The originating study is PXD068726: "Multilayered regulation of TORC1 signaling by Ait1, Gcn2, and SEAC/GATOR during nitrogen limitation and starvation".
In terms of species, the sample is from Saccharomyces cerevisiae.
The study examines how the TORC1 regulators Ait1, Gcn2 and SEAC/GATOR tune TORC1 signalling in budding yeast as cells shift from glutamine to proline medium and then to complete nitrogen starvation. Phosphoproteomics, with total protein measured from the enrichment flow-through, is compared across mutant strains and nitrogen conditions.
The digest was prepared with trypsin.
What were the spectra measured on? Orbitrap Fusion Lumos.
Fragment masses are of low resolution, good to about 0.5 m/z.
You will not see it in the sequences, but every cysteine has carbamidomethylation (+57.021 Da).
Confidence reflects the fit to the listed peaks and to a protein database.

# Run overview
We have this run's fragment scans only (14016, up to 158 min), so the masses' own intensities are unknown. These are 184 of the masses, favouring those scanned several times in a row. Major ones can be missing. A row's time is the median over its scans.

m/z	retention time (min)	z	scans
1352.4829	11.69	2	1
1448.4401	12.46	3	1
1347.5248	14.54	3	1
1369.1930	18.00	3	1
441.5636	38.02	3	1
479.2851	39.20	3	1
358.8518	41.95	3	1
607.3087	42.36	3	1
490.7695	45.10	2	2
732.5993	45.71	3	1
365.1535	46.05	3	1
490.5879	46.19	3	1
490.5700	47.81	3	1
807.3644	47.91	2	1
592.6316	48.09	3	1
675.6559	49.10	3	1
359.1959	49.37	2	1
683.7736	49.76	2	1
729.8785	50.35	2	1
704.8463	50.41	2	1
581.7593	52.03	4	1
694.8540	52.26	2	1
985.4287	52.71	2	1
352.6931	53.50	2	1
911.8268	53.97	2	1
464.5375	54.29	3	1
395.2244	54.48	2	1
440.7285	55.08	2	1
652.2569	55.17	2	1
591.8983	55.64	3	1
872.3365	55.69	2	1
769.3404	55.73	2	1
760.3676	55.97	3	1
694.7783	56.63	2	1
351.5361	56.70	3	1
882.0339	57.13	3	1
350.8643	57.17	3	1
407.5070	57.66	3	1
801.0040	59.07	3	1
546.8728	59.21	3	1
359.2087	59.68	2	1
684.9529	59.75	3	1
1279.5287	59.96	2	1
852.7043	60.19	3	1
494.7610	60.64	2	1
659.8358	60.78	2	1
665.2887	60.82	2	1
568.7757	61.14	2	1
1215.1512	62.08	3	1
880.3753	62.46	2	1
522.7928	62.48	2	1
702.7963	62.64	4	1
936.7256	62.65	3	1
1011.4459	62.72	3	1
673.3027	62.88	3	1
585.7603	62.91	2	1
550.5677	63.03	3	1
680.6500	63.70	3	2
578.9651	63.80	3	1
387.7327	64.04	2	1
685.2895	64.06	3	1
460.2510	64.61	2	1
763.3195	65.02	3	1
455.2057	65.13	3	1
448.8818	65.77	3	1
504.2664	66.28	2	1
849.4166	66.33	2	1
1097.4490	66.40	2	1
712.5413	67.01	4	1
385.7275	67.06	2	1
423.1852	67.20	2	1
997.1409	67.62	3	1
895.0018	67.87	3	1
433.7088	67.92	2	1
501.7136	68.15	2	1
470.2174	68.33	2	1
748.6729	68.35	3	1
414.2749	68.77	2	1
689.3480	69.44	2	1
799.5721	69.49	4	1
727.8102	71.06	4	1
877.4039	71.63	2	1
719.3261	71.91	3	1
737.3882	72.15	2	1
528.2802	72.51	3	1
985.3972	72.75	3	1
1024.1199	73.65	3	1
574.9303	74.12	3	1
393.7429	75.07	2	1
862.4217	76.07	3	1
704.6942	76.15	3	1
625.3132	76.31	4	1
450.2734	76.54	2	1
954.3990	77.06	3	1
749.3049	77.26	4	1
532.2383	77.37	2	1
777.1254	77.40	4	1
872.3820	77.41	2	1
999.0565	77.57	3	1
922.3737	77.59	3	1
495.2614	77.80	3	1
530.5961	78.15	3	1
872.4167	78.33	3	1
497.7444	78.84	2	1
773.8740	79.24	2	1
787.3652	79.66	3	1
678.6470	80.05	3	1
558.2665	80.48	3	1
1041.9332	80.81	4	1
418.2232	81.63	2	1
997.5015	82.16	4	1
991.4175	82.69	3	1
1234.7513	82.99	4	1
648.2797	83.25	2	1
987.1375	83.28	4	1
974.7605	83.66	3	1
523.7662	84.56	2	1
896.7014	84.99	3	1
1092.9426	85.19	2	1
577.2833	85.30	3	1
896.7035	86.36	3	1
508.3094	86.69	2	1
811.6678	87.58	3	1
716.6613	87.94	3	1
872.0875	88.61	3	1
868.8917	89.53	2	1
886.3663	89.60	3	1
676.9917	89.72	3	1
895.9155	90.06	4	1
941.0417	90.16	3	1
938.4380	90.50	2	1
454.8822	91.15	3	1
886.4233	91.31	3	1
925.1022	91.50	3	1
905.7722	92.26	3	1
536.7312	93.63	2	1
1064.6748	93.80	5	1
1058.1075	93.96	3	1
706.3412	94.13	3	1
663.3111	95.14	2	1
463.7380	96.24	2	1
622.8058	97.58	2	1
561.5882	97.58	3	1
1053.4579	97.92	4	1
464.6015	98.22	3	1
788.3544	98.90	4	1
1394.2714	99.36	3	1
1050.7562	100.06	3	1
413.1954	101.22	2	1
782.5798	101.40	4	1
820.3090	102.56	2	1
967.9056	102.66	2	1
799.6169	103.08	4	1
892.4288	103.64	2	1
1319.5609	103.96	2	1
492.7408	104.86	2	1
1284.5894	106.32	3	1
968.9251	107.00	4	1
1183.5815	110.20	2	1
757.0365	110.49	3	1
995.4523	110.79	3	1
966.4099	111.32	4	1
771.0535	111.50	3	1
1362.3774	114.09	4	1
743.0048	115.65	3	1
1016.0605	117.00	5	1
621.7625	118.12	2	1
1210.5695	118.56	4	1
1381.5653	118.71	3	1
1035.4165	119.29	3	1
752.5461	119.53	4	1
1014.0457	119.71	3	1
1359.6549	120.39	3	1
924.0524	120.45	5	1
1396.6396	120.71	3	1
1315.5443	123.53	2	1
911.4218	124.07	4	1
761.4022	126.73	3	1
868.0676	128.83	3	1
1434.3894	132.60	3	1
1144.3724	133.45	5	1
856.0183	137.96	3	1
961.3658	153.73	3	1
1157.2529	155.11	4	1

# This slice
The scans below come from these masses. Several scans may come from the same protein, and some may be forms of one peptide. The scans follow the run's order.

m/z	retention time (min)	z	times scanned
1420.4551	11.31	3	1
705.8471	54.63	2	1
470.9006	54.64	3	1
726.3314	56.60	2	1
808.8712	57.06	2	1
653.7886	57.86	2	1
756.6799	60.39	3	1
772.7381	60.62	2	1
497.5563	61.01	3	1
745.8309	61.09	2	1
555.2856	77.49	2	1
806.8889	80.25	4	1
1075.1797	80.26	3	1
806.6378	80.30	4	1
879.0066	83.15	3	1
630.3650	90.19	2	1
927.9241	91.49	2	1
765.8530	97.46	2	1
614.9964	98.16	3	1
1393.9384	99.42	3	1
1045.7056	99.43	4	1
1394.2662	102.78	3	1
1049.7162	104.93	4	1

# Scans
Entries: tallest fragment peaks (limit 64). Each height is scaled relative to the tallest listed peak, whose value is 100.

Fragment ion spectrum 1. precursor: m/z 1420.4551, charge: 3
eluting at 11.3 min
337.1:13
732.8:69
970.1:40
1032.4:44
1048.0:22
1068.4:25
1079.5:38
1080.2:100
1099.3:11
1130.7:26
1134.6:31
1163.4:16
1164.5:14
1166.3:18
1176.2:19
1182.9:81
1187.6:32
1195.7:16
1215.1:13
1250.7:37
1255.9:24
Proposed sequence: no reliable match

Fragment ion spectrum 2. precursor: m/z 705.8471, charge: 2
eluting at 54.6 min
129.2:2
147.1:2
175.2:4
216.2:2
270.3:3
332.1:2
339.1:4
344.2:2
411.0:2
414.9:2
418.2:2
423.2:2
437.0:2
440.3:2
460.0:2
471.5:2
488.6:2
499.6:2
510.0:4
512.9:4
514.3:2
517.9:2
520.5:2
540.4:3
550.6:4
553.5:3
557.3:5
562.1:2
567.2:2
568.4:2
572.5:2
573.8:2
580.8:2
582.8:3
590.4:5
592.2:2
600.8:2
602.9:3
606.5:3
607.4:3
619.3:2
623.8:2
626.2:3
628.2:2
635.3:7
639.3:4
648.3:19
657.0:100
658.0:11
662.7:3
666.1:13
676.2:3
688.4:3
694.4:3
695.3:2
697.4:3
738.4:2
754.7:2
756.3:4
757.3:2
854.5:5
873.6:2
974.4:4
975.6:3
Proposed sequence: RLS[+79.9663]TSSAAPPTSR
How sure: 0.95
Annotation:
- 175.2: y1
- 270.3: b2
- 339.1: b3-H3PO4
- 440.3: b4-H3PO4
- 540.4: y5-NH3
- 557.3: y5
- 607.4: b5-H2O
- 657.0: p-H3PO4 2+
- 694.4: b6-H2O
- 756.3: b8-H3PO4
- 757.3: b8-H3PO4 isotope
- 854.5: b8
- 873.6: y9
- 974.4: y10
- 975.6: y10 isotope

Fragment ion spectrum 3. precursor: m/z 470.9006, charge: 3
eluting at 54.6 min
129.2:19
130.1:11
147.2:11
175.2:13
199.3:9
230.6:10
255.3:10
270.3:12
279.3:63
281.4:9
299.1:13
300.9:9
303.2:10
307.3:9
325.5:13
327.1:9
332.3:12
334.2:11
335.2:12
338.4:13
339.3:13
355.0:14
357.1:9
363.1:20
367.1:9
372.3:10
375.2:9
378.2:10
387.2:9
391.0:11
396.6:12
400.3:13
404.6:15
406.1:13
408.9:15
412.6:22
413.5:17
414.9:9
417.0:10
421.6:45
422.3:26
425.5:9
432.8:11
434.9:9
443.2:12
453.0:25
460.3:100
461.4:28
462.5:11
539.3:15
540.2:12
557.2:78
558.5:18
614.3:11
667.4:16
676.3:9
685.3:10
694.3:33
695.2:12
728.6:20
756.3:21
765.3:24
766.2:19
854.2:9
Proposed sequence: RLST[+79.9663]SSAAPPTSR
How sure: 0.50
Competing matches: RLSTS[+79.9663]SAAPPTSR (confidence 0.25); RLS[+79.9663]TSSAAPPTSR (confidence 0.20); RLSTSS[+79.9663]AAPPTSR (confidence 0.10)
Annotation, assuming the first:
- 175.2: y1
- 279.3: y5 2+
- 363.1: y3
- 460.3: y4
- 461.4: y4 isotope
- 557.2: y5
- 685.3: b7-H3PO4
- 694.3: b6-H2O
- 695.2: b6-H2O isotope
- 756.3: b8-H3PO4
- 854.2: b8

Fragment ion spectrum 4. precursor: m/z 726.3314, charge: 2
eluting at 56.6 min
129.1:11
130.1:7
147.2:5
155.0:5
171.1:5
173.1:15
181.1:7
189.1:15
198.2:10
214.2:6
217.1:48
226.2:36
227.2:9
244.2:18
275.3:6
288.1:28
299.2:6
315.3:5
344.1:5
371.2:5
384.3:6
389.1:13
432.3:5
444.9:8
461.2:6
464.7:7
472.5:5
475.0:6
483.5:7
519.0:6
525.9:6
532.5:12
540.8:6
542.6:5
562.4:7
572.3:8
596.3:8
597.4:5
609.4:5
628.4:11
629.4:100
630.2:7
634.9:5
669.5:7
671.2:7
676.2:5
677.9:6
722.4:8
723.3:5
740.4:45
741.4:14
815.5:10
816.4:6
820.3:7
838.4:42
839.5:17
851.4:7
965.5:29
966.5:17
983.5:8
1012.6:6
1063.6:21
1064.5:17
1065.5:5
Proposed sequence: SEATPQPATSAS[+79.9663]PK
How sure: 0.75
Competing matches: SEATPQPATS[+79.9663]ASPK (confidence 0.15); SEATPQPAT[+79.9663]SASPK (confidence 0.05)
Annotation, assuming the first:
- 129.1: y1-H2O
- 147.2: y1
- 189.1: a2
- 217.1: b2
- 226.2: y2-H2O
- 244.2: y2
- 288.1: b3
- 384.3: y4-H3PO4
- 389.1: b4
- 532.5: y10 2+
- 572.3: y6-H3PO4
- 596.3: b6-H2O
- 740.4: y8-H3PO4
- 820.3: y8-H2O
- 838.4: y8
- 839.5: y8 isotope
- 965.5: y10-H3PO4
- 1063.6: y10
- 1064.5: y10 isotope

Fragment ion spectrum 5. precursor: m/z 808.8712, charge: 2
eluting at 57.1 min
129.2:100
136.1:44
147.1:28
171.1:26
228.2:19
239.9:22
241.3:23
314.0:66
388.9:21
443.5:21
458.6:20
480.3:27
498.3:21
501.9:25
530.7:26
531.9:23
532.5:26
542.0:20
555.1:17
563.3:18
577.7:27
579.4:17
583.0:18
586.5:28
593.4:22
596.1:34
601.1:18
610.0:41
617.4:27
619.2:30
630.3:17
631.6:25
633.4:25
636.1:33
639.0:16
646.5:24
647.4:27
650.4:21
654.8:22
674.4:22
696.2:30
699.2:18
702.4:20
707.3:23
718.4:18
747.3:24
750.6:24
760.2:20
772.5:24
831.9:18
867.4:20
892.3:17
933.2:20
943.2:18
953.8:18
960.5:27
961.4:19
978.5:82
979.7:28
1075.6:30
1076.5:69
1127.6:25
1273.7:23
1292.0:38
Proposed sequence: KVPTDPSSS[+79.9663]QEYAK
How sure: 0.40
Competing matches: KVPTDPSS[+79.9663]SQEYAK (confidence 0.30); KVPTDPS[+79.9663]SSQEYAK (confidence 0.25); KVPTDPSSSQEY[+79.9663]AK (confidence 0.05)
Annotation, assuming the first:
- 129.2: y1-H2O
- 136.1: immonium Y
- 147.1: y1
- 228.2: b2
- 760.2: p-H3PO4 2+
- 892.3: y7
- 978.5: y9-H3PO4
- 1076.5: y9

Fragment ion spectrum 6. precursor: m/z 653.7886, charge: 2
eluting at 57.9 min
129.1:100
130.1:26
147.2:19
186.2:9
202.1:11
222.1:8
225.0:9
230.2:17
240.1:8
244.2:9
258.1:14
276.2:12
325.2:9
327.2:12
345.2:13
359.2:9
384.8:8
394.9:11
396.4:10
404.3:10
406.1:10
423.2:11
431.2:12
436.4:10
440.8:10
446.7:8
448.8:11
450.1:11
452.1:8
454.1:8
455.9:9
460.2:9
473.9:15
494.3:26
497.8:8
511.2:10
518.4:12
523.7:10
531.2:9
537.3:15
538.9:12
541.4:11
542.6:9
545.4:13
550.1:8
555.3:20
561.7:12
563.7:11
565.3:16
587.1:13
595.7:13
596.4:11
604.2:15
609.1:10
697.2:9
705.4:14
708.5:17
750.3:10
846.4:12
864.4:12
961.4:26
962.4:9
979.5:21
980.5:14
Proposed sequence: TKDS[+79.9663]SVDAFEK
How sure: 0.65
Competing matches: TKDSS[+79.9663]VDAFEK (confidence 0.35)
Annotation, assuming the first:
- 129.1: y1-H2O
- 147.2: y1
- 202.1: a2
- 230.2: b2
- 276.2: y2
- 327.2: b3-H2O
- 345.2: b3
- 423.2: y3
- 494.3: y4
- 708.5: y6
- 962.4: y8
- 979.5: y9-H3PO4
- 980.5: y9-H3PO4 isotope

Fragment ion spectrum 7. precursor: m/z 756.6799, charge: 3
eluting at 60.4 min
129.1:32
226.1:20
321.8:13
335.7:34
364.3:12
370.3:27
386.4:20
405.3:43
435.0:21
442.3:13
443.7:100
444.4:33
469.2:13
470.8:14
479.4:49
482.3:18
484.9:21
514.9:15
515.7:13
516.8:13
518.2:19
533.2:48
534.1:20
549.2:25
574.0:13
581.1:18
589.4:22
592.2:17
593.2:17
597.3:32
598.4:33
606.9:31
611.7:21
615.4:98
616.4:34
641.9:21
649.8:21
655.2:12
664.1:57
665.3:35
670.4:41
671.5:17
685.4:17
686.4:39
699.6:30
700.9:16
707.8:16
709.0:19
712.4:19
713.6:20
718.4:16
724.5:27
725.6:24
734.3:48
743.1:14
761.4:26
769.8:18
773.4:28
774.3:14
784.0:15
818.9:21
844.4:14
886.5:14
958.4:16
Proposed sequence: RNVYHTDAAS[+79.9663]DNASAPLGSNK
How sure: 0.95
Annotation:
- 129.1: a1 or y1-H2O
- 335.7: b5 2+
- 370.3: b3
- 386.4: b6 2+
- 405.3: y4
- 443.7: b7 2+
- 479.4: b8 2+
- 514.9: b9 2+
- 518.2: y5
- 533.2: b4
- 534.1: b4 isotope
- 549.2: b10-H3PO4 2+
- 589.4: b10-H2O 2+ or b17-H3PO4 3+
- 598.4: b10 2+
- 606.9: b11-H3PO4 2+
- 615.4: y6
- 616.4: y6 isotope
- 664.1: b12-H3PO4 2+
- 670.4: b5
- 671.5: b5 isotope
- 686.4: y7
- 699.6: b13-H3PO4 2+
- 743.1: b14-H3PO4 2+
- 773.4: y8
- 774.3: y8 isotope
- 844.4: y9
- 886.5: b7
- 958.4: y10

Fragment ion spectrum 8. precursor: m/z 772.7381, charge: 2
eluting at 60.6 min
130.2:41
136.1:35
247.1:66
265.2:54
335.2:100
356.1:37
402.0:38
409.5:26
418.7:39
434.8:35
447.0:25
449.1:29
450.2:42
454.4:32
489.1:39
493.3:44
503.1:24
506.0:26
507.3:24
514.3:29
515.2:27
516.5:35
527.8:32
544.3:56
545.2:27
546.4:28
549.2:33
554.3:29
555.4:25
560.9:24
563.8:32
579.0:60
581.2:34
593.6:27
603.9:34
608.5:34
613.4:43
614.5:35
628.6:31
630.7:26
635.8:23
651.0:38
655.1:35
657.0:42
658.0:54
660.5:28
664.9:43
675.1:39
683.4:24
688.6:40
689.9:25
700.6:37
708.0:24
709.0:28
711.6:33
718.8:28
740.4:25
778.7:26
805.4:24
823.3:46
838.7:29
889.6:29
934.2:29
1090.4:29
Proposed sequence: EYDS[+79.9663]M[+15.9949]DEEDCR
How sure: 0.75
Competing matches: EY[+79.9663]DSM[+15.9949]DEEDCR (confidence 0.10)
Annotation, assuming the first:
- 136.1: immonium Y
- 265.2: a2
- 335.2: y2
- 450.2: y3
- 579.0: y4
- 805.4: y6-H2O
- 823.3: y6

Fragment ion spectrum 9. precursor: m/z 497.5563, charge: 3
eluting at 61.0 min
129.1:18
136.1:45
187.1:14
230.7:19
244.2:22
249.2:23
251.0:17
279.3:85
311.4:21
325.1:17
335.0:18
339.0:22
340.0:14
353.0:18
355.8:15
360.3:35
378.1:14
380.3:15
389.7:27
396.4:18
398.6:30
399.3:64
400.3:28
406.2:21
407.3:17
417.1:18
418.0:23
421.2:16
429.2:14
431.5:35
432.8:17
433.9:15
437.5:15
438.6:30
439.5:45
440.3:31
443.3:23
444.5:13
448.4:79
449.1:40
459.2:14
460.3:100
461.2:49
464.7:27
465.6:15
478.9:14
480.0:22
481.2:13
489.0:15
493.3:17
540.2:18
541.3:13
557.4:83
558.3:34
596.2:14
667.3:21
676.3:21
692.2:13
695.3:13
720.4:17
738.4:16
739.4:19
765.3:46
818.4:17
Proposed sequence: RLS[+79.9663]TSS[+79.9663]AAPPTSR
How sure: 0.35
Competing matches: RLS[+79.9663]TS[+79.9663]SAAPPTSR (confidence 0.25); RLSTS[+79.9663]S[+79.9663]AAPPTSR (confidence 0.15); RLST[+79.9663]SS[+79.9663]AAPPTSR (confidence 0.10)
Annotation, assuming the first:
- 129.1: a1
- 136.1: b2 2+
- 244.2: y2-H2O
- 279.3: y5 2+
- 460.3: y4
- 557.4: y5
- 558.3: y5 isotope
- 765.3: b7-H3PO4

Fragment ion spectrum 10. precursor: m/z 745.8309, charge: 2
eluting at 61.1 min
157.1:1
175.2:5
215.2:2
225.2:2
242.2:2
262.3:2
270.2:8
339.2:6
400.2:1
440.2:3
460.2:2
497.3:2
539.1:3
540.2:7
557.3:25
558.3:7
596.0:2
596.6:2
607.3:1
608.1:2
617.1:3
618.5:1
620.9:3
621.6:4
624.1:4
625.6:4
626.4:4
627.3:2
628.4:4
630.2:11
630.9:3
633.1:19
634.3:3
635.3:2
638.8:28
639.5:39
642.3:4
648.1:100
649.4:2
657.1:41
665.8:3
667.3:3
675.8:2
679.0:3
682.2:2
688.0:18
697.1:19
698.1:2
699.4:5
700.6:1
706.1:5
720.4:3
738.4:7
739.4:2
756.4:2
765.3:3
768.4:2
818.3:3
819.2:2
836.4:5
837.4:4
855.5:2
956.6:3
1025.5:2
Compared with scan 2, this peptide measures about 79.97 Da heavier. Shared peaks include that scan's b2, y1 and y5.
Proposed sequence: RLS[+79.9663]TSS[+79.9663]AAPPTSR
How sure: 0.55
Competing matches: RLS[+79.9663]TS[+79.9663]SAAPPTSR (confidence 0.30)
Annotation, assuming the first:
- 175.2: y1
- 270.2: b2
- 339.2: b3-H3PO4
- 440.2: b4-H3PO4
- 460.2: y4
- 557.3: y5
- 558.3: y5 isotope
- 628.4: y6
- 697.1: p-H3PO4 2+
- 699.4: y7
- 700.6: y7 isotope
- 765.3: b7-H3PO4
- 768.4: y8-H3PO4
- 836.4: b8-H3PO4
- 855.5: y9-H3PO4
- 956.6: y10-H3PO4

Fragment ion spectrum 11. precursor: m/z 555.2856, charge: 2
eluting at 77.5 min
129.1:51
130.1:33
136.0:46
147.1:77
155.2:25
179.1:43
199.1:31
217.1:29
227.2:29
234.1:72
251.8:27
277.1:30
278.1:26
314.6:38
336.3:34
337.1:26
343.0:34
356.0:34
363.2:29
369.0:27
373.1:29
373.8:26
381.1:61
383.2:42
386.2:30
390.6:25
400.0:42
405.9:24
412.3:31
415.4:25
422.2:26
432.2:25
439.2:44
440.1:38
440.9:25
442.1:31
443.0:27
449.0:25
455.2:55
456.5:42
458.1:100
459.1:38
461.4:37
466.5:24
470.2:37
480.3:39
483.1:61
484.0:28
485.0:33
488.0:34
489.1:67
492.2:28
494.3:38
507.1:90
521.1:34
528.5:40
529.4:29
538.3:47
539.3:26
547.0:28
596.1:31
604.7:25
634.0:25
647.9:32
Proposed sequence: unidentified

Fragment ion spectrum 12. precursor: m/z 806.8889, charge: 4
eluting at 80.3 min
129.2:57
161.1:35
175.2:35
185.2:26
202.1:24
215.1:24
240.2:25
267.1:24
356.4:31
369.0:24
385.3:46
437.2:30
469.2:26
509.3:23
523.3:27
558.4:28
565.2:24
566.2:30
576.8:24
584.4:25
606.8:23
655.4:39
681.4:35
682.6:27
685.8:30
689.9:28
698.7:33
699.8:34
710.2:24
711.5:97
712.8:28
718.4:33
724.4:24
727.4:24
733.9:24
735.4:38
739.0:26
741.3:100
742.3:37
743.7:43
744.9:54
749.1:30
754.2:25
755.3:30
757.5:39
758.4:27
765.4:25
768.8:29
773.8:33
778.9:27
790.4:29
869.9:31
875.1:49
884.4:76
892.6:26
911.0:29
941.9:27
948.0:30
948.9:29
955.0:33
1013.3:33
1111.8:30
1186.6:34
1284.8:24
Proposed sequence: TSNSDGSSTS[+79.9663]PVEKPITGDVETNEPTKPIR via the M+1 peak
How sure: 0.40
Competing matches: TSNS[+79.9663]DGSSTSPVEKPITGDVETNEPTKPIR via the M+1 peak (confidence 0.10); TS[+79.9663]NSDGSSTSPVEKPITGDVETNEPTKPIR via the M+1 peak (confidence 0.10); TSNSDGS[+79.9663]STSPVEKPITGDVETNEPTKPIR via the M+1 peak (confidence 0.10)
Annotation, assuming the first:
- 161.1: a2
- 175.2: y1
- 356.4: y6 2+
- 385.3: y3
- 711.5: y6
- 768.8: b15-H2O 2+
- 778.9: y14 2+
- 884.4: y16 2+
- 948.0: y17 2+

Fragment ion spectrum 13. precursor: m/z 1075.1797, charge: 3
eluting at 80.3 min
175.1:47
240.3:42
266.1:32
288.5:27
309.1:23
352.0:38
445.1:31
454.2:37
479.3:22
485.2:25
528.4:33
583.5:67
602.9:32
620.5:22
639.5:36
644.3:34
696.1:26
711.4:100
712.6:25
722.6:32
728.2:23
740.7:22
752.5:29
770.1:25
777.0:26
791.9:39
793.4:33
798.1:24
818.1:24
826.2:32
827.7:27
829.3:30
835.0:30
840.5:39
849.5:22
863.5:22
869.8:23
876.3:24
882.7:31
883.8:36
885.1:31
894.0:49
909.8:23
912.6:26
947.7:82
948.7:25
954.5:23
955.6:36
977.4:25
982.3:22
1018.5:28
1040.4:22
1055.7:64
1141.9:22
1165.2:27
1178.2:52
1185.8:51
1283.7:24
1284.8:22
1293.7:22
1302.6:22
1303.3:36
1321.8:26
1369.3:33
Proposed sequence: TSNSDGSSTS[+79.9663]PVEKPITGDVETNEPTKPIR
How sure: 0.40
Competing matches: TSNS[+79.9663]DGSSTSPVEKPITGDVETNEPTKPIR (confidence 0.15); TS[+79.9663]NSDGSSTSPVEKPITGDVETNEPTKPIR (confidence 0.10); TSNSDGS[+79.9663]STSPVEKPITGDVETNEPTKPIR (confidence 0.05)
Annotation, assuming the first:
- 175.1: y1
- 528.4: y9 2+
- 711.4: y6
- 712.6: y6 isotope
- 740.7: y20 3+
- 840.5: y7
- 883.8: y16 2+
- 885.1: b17 2+
- 954.5: y8
- 1055.7: y9
- 1283.7: y11
- 1284.8: y11 isotope

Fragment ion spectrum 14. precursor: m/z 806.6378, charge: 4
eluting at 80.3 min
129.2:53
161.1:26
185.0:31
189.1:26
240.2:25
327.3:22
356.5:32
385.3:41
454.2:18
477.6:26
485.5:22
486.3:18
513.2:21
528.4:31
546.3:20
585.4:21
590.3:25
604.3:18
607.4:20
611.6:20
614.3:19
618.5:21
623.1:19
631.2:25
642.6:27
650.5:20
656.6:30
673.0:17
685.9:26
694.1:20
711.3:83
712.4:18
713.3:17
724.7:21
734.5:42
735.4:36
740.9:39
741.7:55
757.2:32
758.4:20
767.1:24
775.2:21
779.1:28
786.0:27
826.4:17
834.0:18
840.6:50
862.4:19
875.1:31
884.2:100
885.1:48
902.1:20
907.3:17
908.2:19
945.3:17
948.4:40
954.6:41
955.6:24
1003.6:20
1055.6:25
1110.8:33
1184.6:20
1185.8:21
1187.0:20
Proposed sequence: TSNSDGSSTS[+79.9663]PVEKPITGDVETNEPTKPIR
How sure: 0.55
Competing matches: TSNSDGS[+79.9663]STSPVEKPITGDVETNEPTKPIR (confidence 0.15); TSNSDGSS[+79.9663]TSPVEKPITGDVETNEPTKPIR (confidence 0.10); TSNSDGSST[+79.9663]SPVEKPITGDVETNEPTKPIR (confidence 0.05)
Annotation, assuming the first:
- 161.1: a2
- 189.1: b2
- 356.5: y6 2+
- 385.3: y3
- 513.2: y4
- 528.4: y9 2+
- 614.3: y5
- 631.2: b7-H2O
- 642.6: y11 2+
- 711.3: y6
- 712.4: y6 isotope
- 740.9: y20 3+
- 779.1: y14 2+
- 840.6: y7
- 884.2: y16 2+
- 907.3: y25 3+
- 948.4: y17 2+
- 954.6: y8
- 955.6: y8 isotope
- 1003.6: b11-H3PO4 or y18-H2O 2+
- 1055.6: y9
- 1110.8: y20 2+
- 1184.6: y10

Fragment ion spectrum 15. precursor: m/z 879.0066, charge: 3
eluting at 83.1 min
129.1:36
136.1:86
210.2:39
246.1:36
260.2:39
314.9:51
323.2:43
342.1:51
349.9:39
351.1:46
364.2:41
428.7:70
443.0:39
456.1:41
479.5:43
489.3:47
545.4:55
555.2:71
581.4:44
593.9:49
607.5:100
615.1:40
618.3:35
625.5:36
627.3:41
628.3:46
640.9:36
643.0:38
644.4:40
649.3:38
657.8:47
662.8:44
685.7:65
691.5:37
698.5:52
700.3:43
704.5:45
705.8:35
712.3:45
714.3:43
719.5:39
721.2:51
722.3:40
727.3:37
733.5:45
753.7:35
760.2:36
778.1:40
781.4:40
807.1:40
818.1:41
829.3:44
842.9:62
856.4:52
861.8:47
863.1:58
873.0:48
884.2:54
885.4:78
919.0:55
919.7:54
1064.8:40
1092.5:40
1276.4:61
Proposed sequence: AAAHQQN[+0.9840]YFNDS[+79.9663]DDEDDEDNIK
How sure: 0.40
Competing matches: AAAHQQNYFN[+0.9840]DS[+79.9663]DDEDDEDNIK (confidence 0.35); AAAHQQNYFNDS[+79.9663]DDEDDEDNIK via the M+1 peak (confidence 0.05)
Annotation, assuming the first:
- 129.1: y1-H2O
- 136.1: immonium Y
- 260.2: y2
- 351.1: b4
- 489.3: y4
- 618.3: y5
- 733.5: y6
- 873.0: p-H2O 3+
- 885.4: b8
- 1092.5: y9

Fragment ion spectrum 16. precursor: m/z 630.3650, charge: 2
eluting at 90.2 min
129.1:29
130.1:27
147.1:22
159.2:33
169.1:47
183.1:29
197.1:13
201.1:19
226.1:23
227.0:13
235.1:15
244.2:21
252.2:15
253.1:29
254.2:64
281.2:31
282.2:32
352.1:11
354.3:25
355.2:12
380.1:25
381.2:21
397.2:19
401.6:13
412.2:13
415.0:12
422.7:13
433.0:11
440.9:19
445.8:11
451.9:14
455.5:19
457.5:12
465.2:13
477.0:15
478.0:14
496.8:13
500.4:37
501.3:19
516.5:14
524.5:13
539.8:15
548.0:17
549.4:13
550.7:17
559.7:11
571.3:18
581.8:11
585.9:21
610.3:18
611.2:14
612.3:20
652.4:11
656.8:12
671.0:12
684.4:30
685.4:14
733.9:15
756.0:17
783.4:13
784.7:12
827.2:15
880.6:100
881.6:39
Proposed sequence: S[+79.9663]LVPVLAPQKK
How sure: 0.99
Annotation:
- 129.1: y1-H2O
- 147.1: y1
- 183.1: b2-H3PO4
- 253.1: a2
- 281.2: b2
- 282.2: b3-H3PO4
- 380.1: b3
- 440.9: y8 2+
- 500.4: y4
- 571.3: y5
- 684.4: y6
- 685.4: y6 isotope
- 783.4: y7
- 880.6: y8
- 881.6: y8 isotope

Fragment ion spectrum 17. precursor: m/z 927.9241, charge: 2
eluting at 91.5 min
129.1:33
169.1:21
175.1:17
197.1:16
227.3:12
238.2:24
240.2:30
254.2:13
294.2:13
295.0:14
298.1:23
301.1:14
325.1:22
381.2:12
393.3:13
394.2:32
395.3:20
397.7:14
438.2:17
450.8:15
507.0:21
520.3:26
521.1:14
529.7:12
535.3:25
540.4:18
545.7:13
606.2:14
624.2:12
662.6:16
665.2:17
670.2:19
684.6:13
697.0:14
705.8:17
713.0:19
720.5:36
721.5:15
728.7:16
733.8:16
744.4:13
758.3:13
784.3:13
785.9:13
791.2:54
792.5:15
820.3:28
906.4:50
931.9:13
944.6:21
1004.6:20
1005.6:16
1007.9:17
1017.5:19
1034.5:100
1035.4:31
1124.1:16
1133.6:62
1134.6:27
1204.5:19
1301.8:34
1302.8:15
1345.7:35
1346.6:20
Proposed sequence: ESLGS[+79.9663]PAVQDASISSGNR
How sure: 0.70
Competing matches: ES[+79.9663]LGSPAVQDASISSGNR (confidence 0.30)
Annotation, assuming the first:
- 175.1: y1
- 520.3: y5
- 624.2: b7-H3PO4
- 720.5: y7
- 721.5: y7 isotope
- 791.2: y8
- 906.4: y9
- 1017.5: y10-NH3
- 1034.5: y10
- 1035.4: y10 isotope
- 1133.6: y11
- 1134.6: y11 isotope
- 1204.5: y12 or b12-H2O
- 1301.8: y13
- 1302.8: y13 isotope

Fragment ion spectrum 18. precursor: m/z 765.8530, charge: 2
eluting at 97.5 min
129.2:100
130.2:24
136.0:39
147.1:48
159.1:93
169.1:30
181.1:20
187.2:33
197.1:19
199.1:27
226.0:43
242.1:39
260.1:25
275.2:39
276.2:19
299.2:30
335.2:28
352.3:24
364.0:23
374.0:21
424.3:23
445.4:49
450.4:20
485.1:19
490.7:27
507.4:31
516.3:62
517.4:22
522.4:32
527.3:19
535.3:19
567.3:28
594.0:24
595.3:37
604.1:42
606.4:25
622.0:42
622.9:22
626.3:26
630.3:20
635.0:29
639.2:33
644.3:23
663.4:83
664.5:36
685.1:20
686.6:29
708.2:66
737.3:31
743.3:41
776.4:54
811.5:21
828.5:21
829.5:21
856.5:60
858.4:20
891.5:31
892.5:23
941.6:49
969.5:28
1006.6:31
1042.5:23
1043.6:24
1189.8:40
Proposed sequence: ENGS[+79.9663]GDDLFAGLKK
How sure: 0.99
Annotation:
- 129.2: y1-H2O
- 147.1: y1
- 226.0: b2-H2O
- 275.2: y2
- 445.4: y4
- 516.3: y5
- 517.4: y5 isotope
- 595.3: y12-H3PO4 2+
- 622.0: b6-H2O
- 622.9: b6-H2O isotope
- 644.3: y12 2+ or b13-H3PO4 2+
- 663.4: y6
- 664.5: y6 isotope
- 776.4: y7
- 891.5: y8
- 1006.6: y9
- 1189.8: y12-H3PO4

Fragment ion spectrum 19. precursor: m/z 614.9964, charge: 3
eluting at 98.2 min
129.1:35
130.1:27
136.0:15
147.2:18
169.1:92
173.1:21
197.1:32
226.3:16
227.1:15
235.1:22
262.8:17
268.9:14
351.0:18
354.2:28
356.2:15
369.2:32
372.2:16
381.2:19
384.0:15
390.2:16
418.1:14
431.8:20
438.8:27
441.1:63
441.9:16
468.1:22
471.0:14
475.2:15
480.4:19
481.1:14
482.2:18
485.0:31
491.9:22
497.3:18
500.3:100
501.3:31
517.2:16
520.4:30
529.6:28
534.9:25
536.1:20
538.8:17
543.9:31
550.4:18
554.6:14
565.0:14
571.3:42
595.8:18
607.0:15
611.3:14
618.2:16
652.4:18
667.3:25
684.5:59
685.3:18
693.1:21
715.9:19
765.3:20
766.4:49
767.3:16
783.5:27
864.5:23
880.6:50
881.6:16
Proposed sequence: S[+79.9663]ISS[+79.9663]KSLVPVLAPQKK via the M+1 peak
How sure: 0.30
Competing matches: S[+79.9663]ISSKS[+79.9663]LVPVLAPQKK via the M+1 peak (confidence 0.25); S[+79.9663]IS[+79.9663]SKSLVPVLAPQKK via the M+1 peak (confidence 0.20); SIS[+79.9663]S[+79.9663]KSLVPVLAPQKK via the M+1 peak (confidence 0.10)
Annotation, assuming the first:
- 129.1: y1-H2O
- 147.2: y1
- 441.1: y8 2+
- 500.3: y4
- 501.3: y4 isotope
- 571.3: y5
- 684.5: y6
- 685.3: y6 isotope
- 765.3: b7-H3PO4
- 783.5: y7
- 880.6: y8
- 881.6: y8 isotope

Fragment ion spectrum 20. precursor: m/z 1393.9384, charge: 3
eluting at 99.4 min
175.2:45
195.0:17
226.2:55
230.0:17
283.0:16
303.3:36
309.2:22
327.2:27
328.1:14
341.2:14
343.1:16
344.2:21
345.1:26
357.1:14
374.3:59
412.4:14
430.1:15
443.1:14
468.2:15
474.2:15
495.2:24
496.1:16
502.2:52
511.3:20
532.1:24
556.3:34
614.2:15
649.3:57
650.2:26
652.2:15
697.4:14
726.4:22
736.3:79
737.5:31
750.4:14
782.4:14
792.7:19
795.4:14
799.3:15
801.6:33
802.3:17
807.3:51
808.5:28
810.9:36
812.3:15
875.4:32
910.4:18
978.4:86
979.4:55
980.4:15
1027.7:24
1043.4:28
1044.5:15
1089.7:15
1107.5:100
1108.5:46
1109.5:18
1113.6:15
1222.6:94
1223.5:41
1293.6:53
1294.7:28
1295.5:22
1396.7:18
Proposed sequence: DTSNNNNSNVNDEDNDLLTQDNNPQTADEGNASFQAQR
How sure: 0.90
Annotation:
- 175.2: y1
- 303.3: y2
- 357.1: y3-NH3
- 374.3: y3
- 502.2: y4
- 532.1: b5
- 649.3: y5
- 650.2: y5 isotope
- 736.3: y6
- 737.5: y6 isotope
- 807.3: y7
- 808.5: y7 isotope
- 978.4: y9
- 979.4: y9 isotope
- 1043.4: b10-NH3
- 1044.5: b10-NH3 isotope
- 1107.5: y10
- 1108.5: y10 isotope
- 1222.6: y11
- 1223.5: y11 isotope
- 1293.6: y12
- 1294.7: y12 isotope

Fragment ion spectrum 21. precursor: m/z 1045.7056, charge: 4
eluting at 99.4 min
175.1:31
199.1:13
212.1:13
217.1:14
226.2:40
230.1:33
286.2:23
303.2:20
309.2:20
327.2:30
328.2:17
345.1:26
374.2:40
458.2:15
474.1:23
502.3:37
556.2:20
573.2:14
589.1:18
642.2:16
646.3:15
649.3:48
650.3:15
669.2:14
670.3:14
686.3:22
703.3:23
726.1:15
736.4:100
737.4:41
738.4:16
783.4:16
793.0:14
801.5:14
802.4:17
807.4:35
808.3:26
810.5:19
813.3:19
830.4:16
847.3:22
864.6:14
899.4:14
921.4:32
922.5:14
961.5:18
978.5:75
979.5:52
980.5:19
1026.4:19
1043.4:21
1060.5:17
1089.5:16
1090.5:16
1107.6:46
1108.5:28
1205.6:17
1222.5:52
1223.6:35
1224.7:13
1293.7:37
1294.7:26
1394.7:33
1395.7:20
Same neutral mass as scan 20, in a different charge state and at about the same time. The peaks in common include that scan's y4, y5, y6, y7, y9, y10, y11 and y12.
Proposed sequence: DTSNNNNSNVNDEDNDLLTQDNNPQTADEGNASFQAQR
How sure: 0.99
Annotation:
- 175.1: y1
- 199.1: b2-H2O
- 217.1: b2
- 286.2: y2-NH3 or b3-H2O
- 303.2: y2
- 374.2: y3
- 502.3: y4
- 646.3: b6
- 649.3: y5
- 650.3: y5 isotope
- 736.4: y6
- 737.4: y6 isotope
- 807.4: y7
- 810.5: y15 2+
- 830.4: b8-NH3
- 847.3: b8
- 921.4: y8
- 922.5: y8 isotope
- 961.5: y9-NH3 or b9
- 978.5: y9
- 979.5: y9 isotope
- 1043.4: b10-NH3
- 1060.5: b10
- 1089.5: y10-H2O
- 1107.6: y10
- 1108.5: y10 isotope
- 1205.6: y11-NH3
- 1222.5: y11
- 1223.6: y11 isotope
- 1293.7: y12
- 1294.7: y12 isotope
- 1394.7: y13
- 1395.7: y13 isotope

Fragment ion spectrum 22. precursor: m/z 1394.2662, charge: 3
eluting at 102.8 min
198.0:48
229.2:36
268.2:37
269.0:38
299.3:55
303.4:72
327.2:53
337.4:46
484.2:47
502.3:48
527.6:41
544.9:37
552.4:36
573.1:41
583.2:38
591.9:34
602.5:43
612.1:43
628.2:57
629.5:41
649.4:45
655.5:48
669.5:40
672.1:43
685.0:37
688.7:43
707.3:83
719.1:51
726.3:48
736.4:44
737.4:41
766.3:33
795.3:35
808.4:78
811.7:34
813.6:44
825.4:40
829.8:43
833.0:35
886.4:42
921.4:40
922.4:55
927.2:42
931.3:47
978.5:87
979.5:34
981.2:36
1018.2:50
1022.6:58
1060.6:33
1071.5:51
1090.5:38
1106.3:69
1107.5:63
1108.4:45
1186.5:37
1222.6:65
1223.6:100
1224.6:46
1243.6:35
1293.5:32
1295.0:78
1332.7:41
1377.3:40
Proposed sequence: DTSNNNNSNVNDEDNDLLTQDN[+0.9840]NPQTADEGNASFQAQR
How sure: 0.15
Competing matches: DTSNNNNSNVNDEDN[+0.9840]DLLTQDNNPQTADEGNASFQAQR (confidence 0.15); DTSNNNNSNVN[+0.9840]DEDNDLLTQDNNPQTADEGNASFQAQR (confidence 0.15); DTSNNNNSNVNDEDNDLLTQDNN[+0.9840]PQTADEGNASFQAQR (confidence 0.15)
Annotation, assuming the first:
- 484.2: y4-H2O
- 502.3: y4
- 649.4: y5
- 736.4: y6
- 921.4: y8
- 978.5: y9
- 979.5: y9 isotope
- 1107.5: y10
- 1108.4: y10 isotope
- 1222.6: y11
- 1293.5: y12

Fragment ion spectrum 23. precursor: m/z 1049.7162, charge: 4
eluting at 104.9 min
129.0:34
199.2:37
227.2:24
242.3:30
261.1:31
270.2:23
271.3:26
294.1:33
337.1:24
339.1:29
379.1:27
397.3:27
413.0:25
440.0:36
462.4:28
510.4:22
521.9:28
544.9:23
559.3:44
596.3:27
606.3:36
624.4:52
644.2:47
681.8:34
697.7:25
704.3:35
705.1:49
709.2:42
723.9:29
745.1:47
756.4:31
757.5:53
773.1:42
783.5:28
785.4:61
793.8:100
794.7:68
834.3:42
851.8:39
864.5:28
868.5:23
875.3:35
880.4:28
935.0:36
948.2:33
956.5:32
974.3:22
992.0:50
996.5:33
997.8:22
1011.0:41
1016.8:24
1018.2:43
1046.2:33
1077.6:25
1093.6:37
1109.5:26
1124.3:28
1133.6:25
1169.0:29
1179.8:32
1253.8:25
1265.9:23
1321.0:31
Proposed sequence: RLST[+79.9663]PSPEQDQEGDFDEEDDDDKFSVSTSTPTPTITK via the M+1 peak
How sure: 0.35
Competing matches: RLSTPS[+79.9663]PEQDQEGDFDEEDDDDKFSVSTSTPTPTITK via the M+1 peak (confidence 0.25); RLS[+79.9663]TPSPEQDQEGDFDEEDDDDKFSVSTSTPTPTITK via the M+1 peak (confidence 0.20)
Annotation, assuming the first:
- 129.0: a1 or y1-H2O
- 242.3: a2
- 270.2: b2
- 339.1: b3-H2O
- 379.1: y7 2+
- 462.4: y4
- 559.3: y5
- 596.3: b10 2+
- 624.4: b6-H3PO4
- 704.3: b13-H3PO4 2+ or b6-H2O
- 757.5: y7
- 1093.6: b10-H3PO4
- 1133.6: y11

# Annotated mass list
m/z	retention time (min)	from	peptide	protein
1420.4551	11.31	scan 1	unknown	-
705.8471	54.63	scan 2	RLS[+79.9663]TSSAAPPTSR	MSC3
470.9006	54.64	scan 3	RLST[+79.9663]SSAAPPTSR (site uncertain)	MSC3
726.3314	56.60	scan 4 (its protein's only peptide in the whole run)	SEATPQPATSAS[+79.9663]PK (site uncertain)	CMP2 (rests on one peptide)
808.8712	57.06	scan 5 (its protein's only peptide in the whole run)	KVPTDPSSS[+79.9663]QEYAK (site uncertain)	MEC1 (rests on one peptide)
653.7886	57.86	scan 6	TKDS[+79.9663]SVDAFEK (site uncertain)	SUI3
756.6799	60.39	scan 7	RNVYHTDAAS[+79.9663]DNASAPLGSNK	MSC3
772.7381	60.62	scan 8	EYDS[+79.9663]M[+15.9949]DEEDCR (site uncertain)	CHD1
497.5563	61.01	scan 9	RLS[+79.9663]TSS[+79.9663]AAPPTSR (site uncertain)	MSC3
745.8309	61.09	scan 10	RLS[+79.9663]TSS[+79.9663]AAPPTSR (site uncertain)	MSC3
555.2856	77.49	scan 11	unknown	-
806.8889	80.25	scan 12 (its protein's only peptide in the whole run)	TSNSDGSSTS[+79.9663]PVEKPITGDVETNEPTKPIR via the M+1 peak (only a guess)	ARG80, if the peptide is right (rests on one peptide)
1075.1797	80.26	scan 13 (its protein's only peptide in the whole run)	TSNSDGSSTS[+79.9663]PVEKPITGDVETNEPTKPIR (only a guess)	ARG80, if the peptide is right (rests on one peptide)
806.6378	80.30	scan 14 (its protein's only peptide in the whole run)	TSNSDGSSTS[+79.9663]PVEKPITGDVETNEPTKPIR (site uncertain)	ARG80 (rests on one peptide)
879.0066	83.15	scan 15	AAAHQQN[+0.9840]YFNDS[+79.9663]DDEDDEDNIK (uncertain)	CHD1
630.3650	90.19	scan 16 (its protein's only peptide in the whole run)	S[+79.9663]LVPVLAPQKK	AIM44 (rests on one peptide)
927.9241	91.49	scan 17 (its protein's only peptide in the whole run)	ESLGS[+79.9663]PAVQDASISSGNR (site uncertain)	ACK1 (rests on one peptide)
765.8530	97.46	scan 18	ENGS[+79.9663]GDDLFAGLKK	SUI3
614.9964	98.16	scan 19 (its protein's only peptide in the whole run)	S[+79.9663]ISS[+79.9663]KSLVPVLAPQKK via the M+1 peak (site uncertain)	AIM44 (rests on one peptide)
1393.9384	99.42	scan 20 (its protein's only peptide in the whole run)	DTSNNNNSNVNDEDNDLLTQDNNPQTADEGNASFQAQR	RAP1 (rests on one peptide)
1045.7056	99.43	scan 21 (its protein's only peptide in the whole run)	DTSNNNNSNVNDEDNDLLTQDNNPQTADEGNASFQAQR	RAP1 (rests on one peptide)
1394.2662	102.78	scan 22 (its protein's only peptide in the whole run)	DTSNNNNSNVNDEDNDLLTQDN[+0.9840]NPQTADEGNASFQAQR (only a guess)	RAP1, if the peptide is right (rests on one peptide)
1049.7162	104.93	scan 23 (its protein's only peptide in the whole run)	RLST[+79.9663]PSPEQDQEGDFDEEDDDDKFSVSTSTPTPTITK via the M+1 peak (site uncertain)	ARG80 (rests on one peptide)

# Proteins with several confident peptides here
- Scans 2, 3, 7, 9 and 10: 2 peptides of Meiotic sister-chromatid recombination protein 3 (MSC3, Q05812). These scans cover residues 78-90 and 354-374 of its 728 residues.
- Scans 6 and 18: 2 peptides of Eukaryotic translation initiation factor 2 subunit beta (SUI3, P09064). These scans cover residues 37-50 and 88-98 of its 285 residues.
- Scans 8 and 15: 2 peptides of Chromo domain-containing protein 1 (CHD1, P32657). These scans cover residues 25-46 and 1369-1379 of its 1468 residues.
- Scans 14 and 23: 2 peptides of Arginine metabolism regulation protein I (ARG80, P07249). These scans cover residues 2-68 of its 177 residues. Scans 12 and 13 may belong here too.
- Scans 16 and 19: 2 peptides of Altered inheritance of mitochondria protein 44 (AIM44, Q99299). These scans cover residues 363-378 of its 758 residues.